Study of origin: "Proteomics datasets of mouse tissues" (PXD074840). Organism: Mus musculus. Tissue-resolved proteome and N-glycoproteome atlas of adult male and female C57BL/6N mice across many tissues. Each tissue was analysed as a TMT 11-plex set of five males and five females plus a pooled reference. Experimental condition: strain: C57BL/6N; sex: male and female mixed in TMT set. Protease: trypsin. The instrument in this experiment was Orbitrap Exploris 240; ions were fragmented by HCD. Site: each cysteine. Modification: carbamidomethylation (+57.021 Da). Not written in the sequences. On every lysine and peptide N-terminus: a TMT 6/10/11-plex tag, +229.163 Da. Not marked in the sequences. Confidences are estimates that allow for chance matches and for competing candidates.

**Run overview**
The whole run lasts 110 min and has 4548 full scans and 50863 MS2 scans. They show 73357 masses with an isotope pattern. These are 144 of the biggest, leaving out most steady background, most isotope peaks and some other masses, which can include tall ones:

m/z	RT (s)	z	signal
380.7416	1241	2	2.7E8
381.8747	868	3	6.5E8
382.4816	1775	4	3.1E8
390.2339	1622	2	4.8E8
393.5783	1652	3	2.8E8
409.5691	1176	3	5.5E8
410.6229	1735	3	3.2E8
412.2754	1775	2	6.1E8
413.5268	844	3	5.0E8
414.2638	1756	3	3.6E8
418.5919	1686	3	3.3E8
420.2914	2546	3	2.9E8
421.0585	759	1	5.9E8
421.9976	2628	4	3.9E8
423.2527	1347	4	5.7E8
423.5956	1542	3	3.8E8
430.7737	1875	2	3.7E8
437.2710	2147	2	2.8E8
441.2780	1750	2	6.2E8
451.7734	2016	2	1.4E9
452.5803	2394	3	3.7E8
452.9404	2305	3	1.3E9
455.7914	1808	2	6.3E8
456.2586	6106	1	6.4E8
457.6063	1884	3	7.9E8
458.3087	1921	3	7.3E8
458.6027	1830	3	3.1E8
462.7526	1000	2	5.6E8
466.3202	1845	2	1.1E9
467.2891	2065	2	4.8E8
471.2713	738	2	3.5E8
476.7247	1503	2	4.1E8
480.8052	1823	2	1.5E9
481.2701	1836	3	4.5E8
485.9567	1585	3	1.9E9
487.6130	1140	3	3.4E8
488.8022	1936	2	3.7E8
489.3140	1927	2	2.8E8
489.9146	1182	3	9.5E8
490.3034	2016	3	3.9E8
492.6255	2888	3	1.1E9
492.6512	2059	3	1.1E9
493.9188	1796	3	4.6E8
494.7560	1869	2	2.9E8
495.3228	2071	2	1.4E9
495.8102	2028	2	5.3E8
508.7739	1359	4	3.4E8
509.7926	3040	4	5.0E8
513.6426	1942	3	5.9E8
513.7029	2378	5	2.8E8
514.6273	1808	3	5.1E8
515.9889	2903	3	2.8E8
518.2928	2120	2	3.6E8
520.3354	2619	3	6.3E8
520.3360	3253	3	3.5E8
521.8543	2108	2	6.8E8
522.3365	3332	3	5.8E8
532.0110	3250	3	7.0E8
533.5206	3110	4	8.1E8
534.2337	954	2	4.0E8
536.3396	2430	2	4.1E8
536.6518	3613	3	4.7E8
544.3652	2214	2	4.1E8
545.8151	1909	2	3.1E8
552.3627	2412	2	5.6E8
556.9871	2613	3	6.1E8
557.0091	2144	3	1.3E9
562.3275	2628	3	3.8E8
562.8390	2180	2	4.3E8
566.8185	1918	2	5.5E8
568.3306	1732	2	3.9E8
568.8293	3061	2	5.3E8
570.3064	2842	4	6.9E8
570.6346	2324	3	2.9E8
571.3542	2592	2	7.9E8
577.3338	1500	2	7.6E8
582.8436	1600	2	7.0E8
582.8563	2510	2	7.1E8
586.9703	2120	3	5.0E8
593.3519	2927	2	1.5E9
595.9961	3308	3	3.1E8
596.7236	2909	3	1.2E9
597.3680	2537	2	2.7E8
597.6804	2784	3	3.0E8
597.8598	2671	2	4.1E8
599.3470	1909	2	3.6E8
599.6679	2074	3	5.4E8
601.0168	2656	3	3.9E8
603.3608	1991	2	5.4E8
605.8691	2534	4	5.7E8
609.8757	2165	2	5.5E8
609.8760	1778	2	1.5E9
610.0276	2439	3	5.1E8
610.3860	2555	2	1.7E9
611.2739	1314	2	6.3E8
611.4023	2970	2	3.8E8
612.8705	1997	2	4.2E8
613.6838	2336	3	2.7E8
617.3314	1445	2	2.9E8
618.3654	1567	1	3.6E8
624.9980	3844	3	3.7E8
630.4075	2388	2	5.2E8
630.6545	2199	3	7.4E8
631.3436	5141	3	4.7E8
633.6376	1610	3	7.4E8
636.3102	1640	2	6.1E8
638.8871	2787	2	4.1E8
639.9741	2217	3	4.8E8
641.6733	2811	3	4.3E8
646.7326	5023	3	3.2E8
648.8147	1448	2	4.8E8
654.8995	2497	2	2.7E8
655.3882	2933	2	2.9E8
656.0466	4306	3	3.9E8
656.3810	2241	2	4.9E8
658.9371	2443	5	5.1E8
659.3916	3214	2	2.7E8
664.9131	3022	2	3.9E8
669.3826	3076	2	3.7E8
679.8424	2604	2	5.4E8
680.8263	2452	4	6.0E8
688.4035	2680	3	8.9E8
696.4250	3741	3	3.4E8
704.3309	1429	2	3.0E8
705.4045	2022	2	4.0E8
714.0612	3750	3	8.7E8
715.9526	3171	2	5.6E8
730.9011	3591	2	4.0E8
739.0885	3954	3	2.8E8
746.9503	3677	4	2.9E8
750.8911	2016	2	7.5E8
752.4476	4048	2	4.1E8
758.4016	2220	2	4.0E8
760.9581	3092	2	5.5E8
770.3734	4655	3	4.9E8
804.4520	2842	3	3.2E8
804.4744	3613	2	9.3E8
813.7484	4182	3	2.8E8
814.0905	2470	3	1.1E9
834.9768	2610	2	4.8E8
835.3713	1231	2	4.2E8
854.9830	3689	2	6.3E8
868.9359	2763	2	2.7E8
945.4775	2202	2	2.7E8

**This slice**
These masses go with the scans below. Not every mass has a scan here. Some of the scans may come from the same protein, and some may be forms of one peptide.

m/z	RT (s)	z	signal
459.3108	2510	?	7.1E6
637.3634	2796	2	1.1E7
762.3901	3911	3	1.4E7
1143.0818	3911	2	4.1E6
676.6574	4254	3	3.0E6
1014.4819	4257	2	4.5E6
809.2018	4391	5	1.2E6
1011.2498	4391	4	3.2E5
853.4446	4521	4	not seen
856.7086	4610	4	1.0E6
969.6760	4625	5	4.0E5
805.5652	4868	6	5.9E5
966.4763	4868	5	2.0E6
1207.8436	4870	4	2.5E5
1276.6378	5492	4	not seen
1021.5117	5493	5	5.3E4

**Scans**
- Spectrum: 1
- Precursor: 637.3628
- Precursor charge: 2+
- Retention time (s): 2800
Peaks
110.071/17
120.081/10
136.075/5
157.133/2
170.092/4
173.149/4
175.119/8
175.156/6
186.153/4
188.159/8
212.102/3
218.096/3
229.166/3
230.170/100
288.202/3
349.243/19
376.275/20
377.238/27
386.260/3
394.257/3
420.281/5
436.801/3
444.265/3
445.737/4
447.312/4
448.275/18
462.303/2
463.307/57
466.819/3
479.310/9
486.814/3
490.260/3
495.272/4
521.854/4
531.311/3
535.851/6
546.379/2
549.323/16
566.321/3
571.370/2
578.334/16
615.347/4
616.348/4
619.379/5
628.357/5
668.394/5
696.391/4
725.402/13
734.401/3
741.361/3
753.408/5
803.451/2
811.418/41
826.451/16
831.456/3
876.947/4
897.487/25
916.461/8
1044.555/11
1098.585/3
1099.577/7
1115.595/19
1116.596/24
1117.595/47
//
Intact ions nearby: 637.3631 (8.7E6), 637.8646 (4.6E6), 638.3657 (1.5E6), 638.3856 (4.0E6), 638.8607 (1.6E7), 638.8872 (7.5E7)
Hits:
  FATFDSK - confident
From: Calsequestrin-1 (Casq1, O09165)
Ion assignments: cleaved tag 230.170; y2 463.307; b5 811.418; b1 377.238; y6 897.487; y1 376.275; a1 349.243; b2 448.275; b3 549.323; y5 826.451; y3 578.334; y4 725.402; imm. F 120.081; p-H2O++ 628.357; a4 668.394; a2 420.281; b4 696.391; b3-H2O 531.311

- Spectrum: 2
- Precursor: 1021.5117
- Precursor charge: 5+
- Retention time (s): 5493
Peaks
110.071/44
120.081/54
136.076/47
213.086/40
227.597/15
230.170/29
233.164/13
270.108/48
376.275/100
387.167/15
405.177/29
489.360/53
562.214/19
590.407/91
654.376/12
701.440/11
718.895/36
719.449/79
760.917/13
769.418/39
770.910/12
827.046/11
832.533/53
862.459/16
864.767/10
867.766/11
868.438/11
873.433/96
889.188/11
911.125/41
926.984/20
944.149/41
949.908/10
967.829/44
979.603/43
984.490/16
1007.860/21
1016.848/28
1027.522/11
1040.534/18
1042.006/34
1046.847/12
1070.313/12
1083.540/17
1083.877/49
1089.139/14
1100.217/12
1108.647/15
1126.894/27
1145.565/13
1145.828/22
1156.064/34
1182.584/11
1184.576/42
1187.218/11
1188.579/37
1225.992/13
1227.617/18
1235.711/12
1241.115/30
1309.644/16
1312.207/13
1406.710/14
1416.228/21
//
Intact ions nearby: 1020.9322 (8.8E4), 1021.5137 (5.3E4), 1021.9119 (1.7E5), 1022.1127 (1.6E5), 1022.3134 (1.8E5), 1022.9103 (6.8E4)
Hits:
  LKPESMYETWEDDLDGIHIVAFAEEADPDGYEFLETLK - confident
From: Calsequestrin-1 (Casq1, O09165)
Ion assignments: y1 376.275; b18+++ 873.433; y3 590.407; y4 719.449; imm. F 120.081; y5 832.533; y2 489.360; b24+++ isotope 1083.877; int PDG 270.108; imm. Y 136.076; imm. H 110.071; b21+++ 967.829; y6 979.603; b16++ 1184.576; b19+++ 911.125; b20+++ 944.149; int DP 213.086; b9++ 769.418; b27+++ 1188.579; b8++ 718.895; b13++ 1042.006; b15++ 1156.064; b17++ 1241.115; cleaved tag 230.170; b22+++ 1016.848; b11++ 926.984; int PDGYE 562.214; b23+++ 1040.534; b24+++ 1083.540; b12++ 984.490; b18++ 1309.644; b10++ 862.459; y7 1108.647; b20-H2O++ 1406.710; b7++ 654.376; y11++ 770.910; y4-H2O 701.440

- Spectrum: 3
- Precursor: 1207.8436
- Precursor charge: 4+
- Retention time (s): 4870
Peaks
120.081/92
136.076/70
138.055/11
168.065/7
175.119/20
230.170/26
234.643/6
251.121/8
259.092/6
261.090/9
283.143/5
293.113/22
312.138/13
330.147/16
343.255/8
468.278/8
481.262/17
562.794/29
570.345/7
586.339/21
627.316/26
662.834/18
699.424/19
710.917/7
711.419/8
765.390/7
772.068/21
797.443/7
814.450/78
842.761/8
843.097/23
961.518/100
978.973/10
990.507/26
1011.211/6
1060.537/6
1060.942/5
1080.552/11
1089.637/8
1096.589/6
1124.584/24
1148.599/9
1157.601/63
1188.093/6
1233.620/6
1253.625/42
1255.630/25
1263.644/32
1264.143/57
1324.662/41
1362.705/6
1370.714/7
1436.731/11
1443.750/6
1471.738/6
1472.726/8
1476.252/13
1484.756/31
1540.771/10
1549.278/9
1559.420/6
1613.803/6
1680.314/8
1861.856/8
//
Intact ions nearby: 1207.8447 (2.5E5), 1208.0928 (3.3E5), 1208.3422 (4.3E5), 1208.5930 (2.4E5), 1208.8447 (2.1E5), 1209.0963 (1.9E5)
Hits:
  LNEIDFYEAFMEEPMTIPDKPNSEEEIVSFVEEHRR - confident
From: Calsequestrin-1 (Casq1, O09165)
Ion assignments: b6 961.518; imm. F 120.081; b5 814.450; imm. Y 136.076; y17++ 1157.601; y19++ isotope 1264.143; b8 1253.625; b9 1324.662; y19++ 1263.644; y23++ 1484.756; cleaved tag 230.170; b7 1124.584; y19+++ isotope 843.097; int YE 293.113; b3 586.339; y17+++ 772.068; y1 175.119; b4 699.424; int PMT 330.147; int PMT-H2O 312.138; y16++ 978.973; y24-NH3++ 1540.771; y17-H2O++ 1148.599; int ME 261.090; y24++ 1549.278; y19+++ 842.761; b1 343.255; y3 468.278; y21++ 1370.714; y12++ 765.390; int PDK 570.345; int EE 259.092; b10 1471.738; a7 1096.589; y25++ 1613.803; y3++ 234.643

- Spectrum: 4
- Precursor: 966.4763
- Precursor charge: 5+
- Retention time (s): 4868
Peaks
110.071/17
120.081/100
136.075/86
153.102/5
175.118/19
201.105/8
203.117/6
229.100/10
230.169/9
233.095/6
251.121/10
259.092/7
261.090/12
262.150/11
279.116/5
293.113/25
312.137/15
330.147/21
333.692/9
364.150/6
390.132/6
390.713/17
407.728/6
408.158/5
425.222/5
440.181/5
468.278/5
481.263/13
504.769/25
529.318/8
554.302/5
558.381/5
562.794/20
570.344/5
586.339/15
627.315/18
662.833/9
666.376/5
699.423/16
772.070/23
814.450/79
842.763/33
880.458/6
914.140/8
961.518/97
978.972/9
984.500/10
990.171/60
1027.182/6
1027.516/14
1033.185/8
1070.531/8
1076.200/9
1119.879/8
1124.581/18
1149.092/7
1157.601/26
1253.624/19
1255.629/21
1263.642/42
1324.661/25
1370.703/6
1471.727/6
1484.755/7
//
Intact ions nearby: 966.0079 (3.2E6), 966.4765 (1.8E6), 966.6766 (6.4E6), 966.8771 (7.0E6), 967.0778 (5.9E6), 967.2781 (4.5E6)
The same neutral mass as scan 3, at another charge and at about the same time. The peaks in common include scan 3's y3, y16++, y17++, y17+++, y19++, y19+++, y21++ and y23++.
Hits:
  LNEIDFYEAFMEEPMTIPDKPNSEEEIVSFVEEHRR - confident
From: Calsequestrin-1 (Casq1, O09165)
Ion assignments: imm. F 120.081; b6 961.518; imm. Y 136.075; b5 814.450; y23+++ 990.171; y19++ 1263.642; y19+++ 842.763; y17++ 1157.601; b9 1324.661; int YE 293.113; y17+++ 772.070; int PMT 330.147; y1 175.118; b8 1253.624; b7 1124.581; imm. H 110.071; b4 699.423; b3 586.339; int PMT-H2O 312.137; int ME 261.090; int FM-CO 251.121; int PM 229.100; y25+++ 1076.200; y16++ 978.972; cleaved tag 230.169; int PM-CO 201.105; y26+++ 1119.879; y21+++ 914.140; y24+++ 1033.185; int EE 259.092; y23++ 1484.755; y17-NH3++ 1149.092; int MT 233.095; b10 1471.727; y20+++ 880.458; int MEE 390.132; y21++ 1370.703; int YEA 364.150; y3 468.278; int PDK 570.344; int FME 408.158; int FM 279.116; int FYE 440.181

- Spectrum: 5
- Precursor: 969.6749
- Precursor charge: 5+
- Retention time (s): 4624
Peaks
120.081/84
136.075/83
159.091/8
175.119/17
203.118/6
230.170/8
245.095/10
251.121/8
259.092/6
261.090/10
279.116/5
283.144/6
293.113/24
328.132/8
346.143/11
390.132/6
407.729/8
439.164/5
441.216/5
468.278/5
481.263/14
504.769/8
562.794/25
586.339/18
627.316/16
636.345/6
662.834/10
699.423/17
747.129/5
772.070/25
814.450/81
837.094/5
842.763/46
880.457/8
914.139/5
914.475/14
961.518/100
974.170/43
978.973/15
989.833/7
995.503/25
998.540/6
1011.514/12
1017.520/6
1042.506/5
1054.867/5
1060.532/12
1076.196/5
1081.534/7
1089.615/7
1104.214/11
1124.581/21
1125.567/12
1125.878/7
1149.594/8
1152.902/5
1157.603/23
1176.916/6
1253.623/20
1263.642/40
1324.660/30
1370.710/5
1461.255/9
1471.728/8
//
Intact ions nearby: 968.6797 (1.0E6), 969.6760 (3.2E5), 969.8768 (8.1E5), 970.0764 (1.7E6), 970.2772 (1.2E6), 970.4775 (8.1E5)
Compared with scan 3, the neutral mass is about 15.99 Da heavier. Shared peaks include that scan's y1, y3, y16++, y17++, y17+++, y19++, y19+++ and y21++.
Hits:
  LNEIDFYEAFMEEPM(ox)TIPDKPNSEEEIVSFVEEHRR - possible
  LNEIDFYEAFM(ox)EEPMTIPDKPNSEEEIVSFVEEHRR - possible
From: Calsequestrin-1 (Casq1, O09165)
Ion assignments, taking the likeliest candidate: b6 961.518; imm. F 120.081; imm. Y 136.075; b5 814.450; y19+++ 842.763; y19++ 1263.642; b9 1324.660; y23+++ 995.503; y17+++ 772.070; int YE 293.113; y17++ 1157.603; b7 1124.581; b8 1253.623; b3 586.339; y1 175.119; b4 699.423; y16++ 978.973; y21+++ isotope 914.475; int PM(ox)T 346.143; int PM(ox) 245.095; int ME 261.090; cleaved tag 230.170; y20+++ 880.457; int FM-CO 251.121; b10 1471.728; int PM(ox)T-H2O 328.132; y25+++ 1081.534; int MEE 390.132; int EE 259.092; y10++ 636.345; y3 468.278; int FM 279.116; y21+++ 914.139; y21++ 1370.710; y8-NH3 1042.506

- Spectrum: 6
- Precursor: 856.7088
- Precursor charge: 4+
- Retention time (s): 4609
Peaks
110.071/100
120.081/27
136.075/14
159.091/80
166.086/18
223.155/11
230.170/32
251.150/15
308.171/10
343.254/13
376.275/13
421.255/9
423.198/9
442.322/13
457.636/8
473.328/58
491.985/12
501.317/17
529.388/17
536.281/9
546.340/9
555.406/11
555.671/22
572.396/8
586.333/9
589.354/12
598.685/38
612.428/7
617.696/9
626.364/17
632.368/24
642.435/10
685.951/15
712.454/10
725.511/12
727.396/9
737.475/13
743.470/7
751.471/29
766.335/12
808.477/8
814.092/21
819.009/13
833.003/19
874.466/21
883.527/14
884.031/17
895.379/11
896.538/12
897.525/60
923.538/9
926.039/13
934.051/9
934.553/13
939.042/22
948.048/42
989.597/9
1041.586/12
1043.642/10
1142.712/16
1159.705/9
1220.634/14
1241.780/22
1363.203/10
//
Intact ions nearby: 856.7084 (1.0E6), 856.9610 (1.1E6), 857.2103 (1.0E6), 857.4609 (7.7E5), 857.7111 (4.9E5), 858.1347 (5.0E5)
Hits:
  KLKPESMYETWEDDLDGIHIVAF - confident
From: Calsequestrin-1 (Casq1, O09165)
Ion assignments: imm. H 110.071; imm. W 159.091; b9++ 897.525; b10++ 948.048; b9+++ 598.685; cleaved tag 230.170; b7++ 751.471; imm. F 120.081; b10+++ 632.368; b8+++ 555.671; b10-H2O++ 939.042; b14+++ 814.092; b8++ 833.003; y1 166.086; b3++ 529.388; b7+++ 501.317; int IH 251.150; b6++ 685.951; b14++ 1220.634; imm. Y 136.075; int IH-CO 223.155; b5++ 642.435; b17++ 1363.203; int GIH 308.171; int GIHI 421.255; int DGIH 423.198; y5 586.333; b6+++ 457.636

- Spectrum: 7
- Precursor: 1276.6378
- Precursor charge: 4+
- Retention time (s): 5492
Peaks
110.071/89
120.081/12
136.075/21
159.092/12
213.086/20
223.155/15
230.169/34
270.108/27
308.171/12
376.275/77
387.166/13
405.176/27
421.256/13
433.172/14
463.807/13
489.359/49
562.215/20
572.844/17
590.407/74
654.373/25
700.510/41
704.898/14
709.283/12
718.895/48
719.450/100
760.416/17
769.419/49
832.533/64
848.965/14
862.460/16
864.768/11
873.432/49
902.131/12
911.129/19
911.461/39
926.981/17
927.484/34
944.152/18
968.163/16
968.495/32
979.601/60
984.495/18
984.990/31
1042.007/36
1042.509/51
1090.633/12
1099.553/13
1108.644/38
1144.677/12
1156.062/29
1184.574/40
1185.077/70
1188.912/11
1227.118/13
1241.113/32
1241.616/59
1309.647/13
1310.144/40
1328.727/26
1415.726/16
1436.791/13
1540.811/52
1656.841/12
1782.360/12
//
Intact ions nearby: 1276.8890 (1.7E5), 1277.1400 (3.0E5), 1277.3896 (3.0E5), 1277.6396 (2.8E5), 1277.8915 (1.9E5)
Same neutral mass as scan 2, at another charge and at about the same time. Shared peaks include scan 2's b20+++, y1, y2, y3, y4, y5, y6 and y7.
Hits:
  LKPESMYETWEDDLDGIHIVAFAEEADPDGYEFLETLK - confident
From: Calsequestrin-1 (Casq1, O09165)
Ion assignments: y4 719.450; imm. H 110.071; y1 376.275; y3 590.407; b16++ isotope 1185.077; y5 832.533; y6 979.601; b17++ isotope 1241.616; y11 1540.811; b13++ isotope 1042.509; y2 489.359; b18+++ 873.432; b9++ 769.419; b8++ 718.895; b2 700.510; b18++ isotope 1310.144; b16++ 1184.574; b19+++ isotope 911.461; y7 1108.644; b13++ 1042.007; cleaved tag 230.169; b11++ isotope 927.484; b17++ 1241.113; b12++ isotope 984.990; b15++ 1156.062; int PDG 270.108; y9 1328.727; b7++ 654.373; imm. Y 136.075; int PDGYE 562.215; int DP 213.086; b19+++ 911.129; b20+++ 944.152; b12++ 984.495; b9-H2O++ 760.416; b11++ 926.981; b6++ 572.844; b10++ 862.460; b20++ 1415.726; int PDGY 433.172; int GIHI 421.256; b18++ 1309.647; b8 1436.791; b4++ 463.807; b27++ 1782.360; int GIH 308.171; imm. F 120.081; imm. W 159.092; b6 1144.677; int PDGYEF 709.283; y7-H2O 1090.633

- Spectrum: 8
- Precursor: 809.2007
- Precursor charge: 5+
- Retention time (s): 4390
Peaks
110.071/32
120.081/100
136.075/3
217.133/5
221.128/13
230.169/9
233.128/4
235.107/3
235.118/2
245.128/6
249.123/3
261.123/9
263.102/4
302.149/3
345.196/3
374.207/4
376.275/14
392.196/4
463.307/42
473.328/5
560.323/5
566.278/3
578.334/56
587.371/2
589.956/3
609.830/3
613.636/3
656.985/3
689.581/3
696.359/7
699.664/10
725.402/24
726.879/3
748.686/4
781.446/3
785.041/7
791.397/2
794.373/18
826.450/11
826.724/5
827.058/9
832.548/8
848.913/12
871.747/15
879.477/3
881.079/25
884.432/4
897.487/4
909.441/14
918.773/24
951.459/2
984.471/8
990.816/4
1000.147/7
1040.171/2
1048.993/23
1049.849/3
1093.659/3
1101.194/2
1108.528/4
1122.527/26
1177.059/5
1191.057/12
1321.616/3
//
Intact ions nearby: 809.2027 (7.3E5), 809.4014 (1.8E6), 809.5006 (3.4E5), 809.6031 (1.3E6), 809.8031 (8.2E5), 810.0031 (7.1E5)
Against scan 1, the neutral mass is about 2768.26 Da heavier. Recurring here: scan 1's y1, y2, y3, y4, y5 and y6.
Hits:
  DSEHYKAYEDAAEEFHPYIPFFATFDSK - confident
From: Calsequestrin-1 (Casq1, O09165)
Ion assignments: imm. F 120.081; y3 578.334; y2 463.307; imm. H 110.071; b15++ 1122.527; b18+++ 881.079; y4 725.402; b19+++ 918.773; b14++ 1048.993; b16+++ 794.373; y1 376.275; int TF-CO 221.128; b10++ 848.913; b16++ 1191.057; y5 826.450; b14+++ 699.664; int PY 261.123; b17+++ isotope 827.058; cleaved tag 230.169; b13++ 984.471; b21+++ 1000.147; int PF 245.128; y3-H2O 560.323; int PF-CO 217.133; b17+++ 826.724; int PY-CO 233.128; int PYI 374.207; y6 897.487; b15+++ 748.686; int FD 263.102; b11++ 884.432; int PFF 392.196; b12+++ 613.636; int TF 249.123; b1 345.196; b6++ 609.830; imm. Y 136.075; b10+++ 566.278; b11+++ 589.956; y6-H2O 879.477; b8++ 726.879; int AY 235.107; int HP 235.118; b9++ 791.397

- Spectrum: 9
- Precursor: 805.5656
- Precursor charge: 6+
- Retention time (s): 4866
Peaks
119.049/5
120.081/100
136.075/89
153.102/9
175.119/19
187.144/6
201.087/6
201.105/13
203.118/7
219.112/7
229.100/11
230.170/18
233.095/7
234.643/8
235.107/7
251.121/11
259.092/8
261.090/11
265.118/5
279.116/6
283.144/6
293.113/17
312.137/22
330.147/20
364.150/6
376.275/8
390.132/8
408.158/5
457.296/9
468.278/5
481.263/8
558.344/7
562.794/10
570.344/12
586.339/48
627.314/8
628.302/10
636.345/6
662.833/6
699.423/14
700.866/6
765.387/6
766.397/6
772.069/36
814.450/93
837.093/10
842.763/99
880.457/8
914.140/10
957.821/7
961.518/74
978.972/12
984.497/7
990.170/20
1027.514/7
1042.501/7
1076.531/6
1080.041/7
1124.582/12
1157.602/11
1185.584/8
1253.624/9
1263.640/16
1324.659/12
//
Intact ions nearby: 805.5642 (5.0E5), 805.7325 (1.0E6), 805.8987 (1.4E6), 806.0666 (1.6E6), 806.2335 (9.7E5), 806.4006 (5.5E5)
Same neutral mass as scan 3, at another charge and at about the same time. Shared peaks include scan 3's y3, y3++, y12++, y16++, y17++, y17+++, y19++ and y19+++.
Hits:
  LNEIDFYEAFMEEPMTIPDKPNSEEEIVSFVEEHRR - confident
From: Calsequestrin-1 (Casq1, O09165)
Ion assignments: imm. F 120.081; y19+++ 842.763; b5 814.450; imm. Y 136.075; b6 961.518; b3 586.339; y17+++ 772.069; int PMT-H2O 312.137; y23+++ 990.170; int PMT 330.147; y1 175.119; cleaved tag 230.170; int YE 293.113; y19++ 1263.640; b4 699.423; int PM-CO 201.105; b7 1124.582; b9 1324.659; int PDK 570.344; y16++ 978.972; int FM-CO 251.121; int ME 261.090; y17++ 1157.602; int PM 229.100; y21+++ 914.140; b8 1253.624; b2 457.296; y20+++ 880.457; int MEE 390.132; y3++ 234.643; int EE 259.092; int MT 233.095; a3 558.344; y8-NH3 1042.501; int SF 235.107; int AF 219.112; y22+++ 957.821; y11++ 700.866; y12++ 765.387; y10++ 636.345; int FM 279.116; int YEA 364.150; int EA 201.087; int YE-CO 265.118; y3 468.278; int FME 408.158

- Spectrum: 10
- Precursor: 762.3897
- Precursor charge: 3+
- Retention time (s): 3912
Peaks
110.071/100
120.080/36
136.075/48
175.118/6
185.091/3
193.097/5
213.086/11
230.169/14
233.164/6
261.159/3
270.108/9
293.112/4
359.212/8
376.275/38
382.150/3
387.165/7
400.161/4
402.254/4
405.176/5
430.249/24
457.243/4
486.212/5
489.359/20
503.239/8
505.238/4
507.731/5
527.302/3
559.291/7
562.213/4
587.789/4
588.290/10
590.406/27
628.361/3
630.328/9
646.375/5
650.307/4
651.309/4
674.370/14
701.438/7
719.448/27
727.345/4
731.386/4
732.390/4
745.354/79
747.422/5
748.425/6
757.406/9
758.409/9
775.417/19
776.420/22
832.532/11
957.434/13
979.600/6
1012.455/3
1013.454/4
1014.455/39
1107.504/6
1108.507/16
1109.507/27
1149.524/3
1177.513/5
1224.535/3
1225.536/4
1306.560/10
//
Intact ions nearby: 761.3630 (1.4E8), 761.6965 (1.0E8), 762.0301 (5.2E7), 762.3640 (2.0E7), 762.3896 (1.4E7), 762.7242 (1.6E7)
Relative to scan 7, the neutral mass is about 2818.37 Da lighter. Recurring here: scan 7's y1, y2, y3, y4, y5 and y6.
Hits:
  AEEADPDGYEFLETLK - confident
From: Calsequestrin-1 (Casq1, O09165)
Ion assignments: b5 745.354; imm. Y 136.075; b8 1014.455; y1 376.275; imm. F 120.080; y3 590.406; y4 719.448; b2 430.249; y2 489.359; cleaved tag 230.169; b7 957.434; int DP 213.086; y5 832.532; b10 1306.560; int PDG 270.108; b4 630.328; y4-H2O 701.438; b3 559.291; y6 979.600; int FL-CO 233.164; b9 1177.513; b5-H2O 727.345; int PDGYE 562.213; int YE 293.112; a2 402.254; int FL 261.159; int DP-CO 185.091; a9 1149.524

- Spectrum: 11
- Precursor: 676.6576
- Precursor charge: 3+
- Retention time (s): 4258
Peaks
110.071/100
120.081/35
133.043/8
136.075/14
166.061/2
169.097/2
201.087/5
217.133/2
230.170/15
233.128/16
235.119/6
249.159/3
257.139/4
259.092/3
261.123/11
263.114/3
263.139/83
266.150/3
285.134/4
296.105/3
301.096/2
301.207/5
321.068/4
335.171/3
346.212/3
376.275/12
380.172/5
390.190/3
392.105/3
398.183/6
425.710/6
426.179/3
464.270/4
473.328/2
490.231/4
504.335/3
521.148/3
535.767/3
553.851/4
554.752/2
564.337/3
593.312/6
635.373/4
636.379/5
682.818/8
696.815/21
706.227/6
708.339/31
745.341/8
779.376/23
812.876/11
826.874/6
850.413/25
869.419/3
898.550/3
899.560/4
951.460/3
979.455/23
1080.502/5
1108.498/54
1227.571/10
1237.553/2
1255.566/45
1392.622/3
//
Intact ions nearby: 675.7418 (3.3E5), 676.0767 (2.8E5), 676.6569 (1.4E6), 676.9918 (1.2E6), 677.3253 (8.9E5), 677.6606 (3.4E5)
Hits:
  AYEDAAEEFHPYIPF - confident
From: Calsequestrin-1 (Casq1, O09165)
Ion assignments: imm. H 110.071; y2 263.139; b8 1108.498; b9 1255.566; imm. F 120.081; b4 708.339; b6 850.413; b5 779.376; b7 979.455; b10++ 696.815; int PY-CO 233.128; cleaved tag 230.170; imm. Y 136.075; int PY 261.123; a9 1227.571; b11++ 745.341; int HP 235.119; b12++ 826.874; int HPY 398.183; b3 593.312; a8 1080.502; b1 301.207; int AE 201.087; b2 464.270; int FH-CO 257.139; int FH 285.134; int EE 259.092; b10 1392.622; a7 951.460; b9-H2O 1237.553

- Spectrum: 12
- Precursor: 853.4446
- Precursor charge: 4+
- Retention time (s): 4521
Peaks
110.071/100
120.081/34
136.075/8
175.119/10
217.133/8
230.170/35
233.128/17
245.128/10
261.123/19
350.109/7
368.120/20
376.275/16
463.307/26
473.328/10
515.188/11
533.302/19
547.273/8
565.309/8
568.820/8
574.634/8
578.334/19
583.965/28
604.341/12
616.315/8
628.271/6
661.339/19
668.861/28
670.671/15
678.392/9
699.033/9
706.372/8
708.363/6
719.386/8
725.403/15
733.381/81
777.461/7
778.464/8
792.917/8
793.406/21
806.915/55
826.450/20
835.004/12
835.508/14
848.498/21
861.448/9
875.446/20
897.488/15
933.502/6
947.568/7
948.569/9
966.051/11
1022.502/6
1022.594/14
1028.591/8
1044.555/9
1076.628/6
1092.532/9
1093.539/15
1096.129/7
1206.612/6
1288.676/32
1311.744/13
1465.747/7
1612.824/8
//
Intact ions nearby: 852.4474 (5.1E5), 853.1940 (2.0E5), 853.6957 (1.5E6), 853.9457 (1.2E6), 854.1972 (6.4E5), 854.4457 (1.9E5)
Relative to scan 8, this peptide measures about 631.22 Da lighter. Shared peaks include that scan's y1, y2, y3, y4, y5 and y6. Shifted by that mass, divided by the ion's charge: scan 8's b10++ to 533.302 (b5++ here), b11++ to 568.820 (b6++ here), b13++ to 668.861 (b8++ here), b14++ to 733.381 (b9++ here), b15++ to 806.915 (b10++ here).
Hits:
  KAYEDAAEEFHPYIPFFATFDSK - confident
From: Calsequestrin-1 (Casq1, O09165)
Ion assignments: imm. H 110.071; b9++ 733.381; b10++ 806.915; cleaved tag 230.170; imm. F 120.081; y9 1288.676; b8++ 668.861; b11+++ 583.965; y2 463.307; y5 826.450; b11++ 875.446; int PY 261.123; y3 578.334; b5++ 533.302; int PY-CO 233.128; y1 376.275; y6 897.488; b13+++ 670.671; y4 725.403; y16-H2O++ 1093.539; b7++ 604.341; int PF 245.128; y7 1044.555; imm. Y 136.075; int PF-CO 217.133; b6++ 568.820; b12+++ 616.315; b10 1612.824; b9 1465.747; b14+++ 708.363

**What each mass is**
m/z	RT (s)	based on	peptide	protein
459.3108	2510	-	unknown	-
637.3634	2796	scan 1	FATFDSK	Casq1
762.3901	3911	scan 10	AEEADPDGYEFLETLK	Casq1
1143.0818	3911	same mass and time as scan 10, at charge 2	AEEADPDGYEFLETLK	Casq1
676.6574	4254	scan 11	AYEDAAEEFHPYIPF	Casq1
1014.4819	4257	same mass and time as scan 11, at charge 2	AYEDAAEEFHPYIPF	Casq1
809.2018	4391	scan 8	DSEHYKAYEDAAEEFHPYIPFFATFDSK	Casq1
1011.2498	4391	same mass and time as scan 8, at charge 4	DSEHYKAYEDAAEEFHPYIPFFATFDSK	Casq1
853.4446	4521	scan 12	KAYEDAAEEFHPYIPFFATFDSK	Casq1
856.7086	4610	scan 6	KLKPESMYETWEDDLDGIHIVAF	Casq1
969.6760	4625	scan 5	LNEIDFYEAFMEEPM(ox)TIPDKPNSEEEIVSFVEEHRR (site uncertain)	Casq1
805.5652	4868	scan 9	LNEIDFYEAFMEEPMTIPDKPNSEEEIVSFVEEHRR	Casq1
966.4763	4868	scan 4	LNEIDFYEAFMEEPMTIPDKPNSEEEIVSFVEEHRR	Casq1
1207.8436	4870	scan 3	LNEIDFYEAFMEEPMTIPDKPNSEEEIVSFVEEHRR	Casq1
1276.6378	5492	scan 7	LKPESMYETWEDDLDGIHIVAFAEEADPDGYEFLETLK	Casq1
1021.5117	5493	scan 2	LKPESMYETWEDDLDGIHIVAFAEEADPDGYEFLETLK	Casq1

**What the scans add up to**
- Scans 1, 2, 3, 4, 5, 6, 7, 8, 9, 10, 11 and 12: 8 peptides of Calsequestrin-1 (Casq1, O09165). These scans cover residues 190-217, 226-261 and 266-304 of its 405 residues.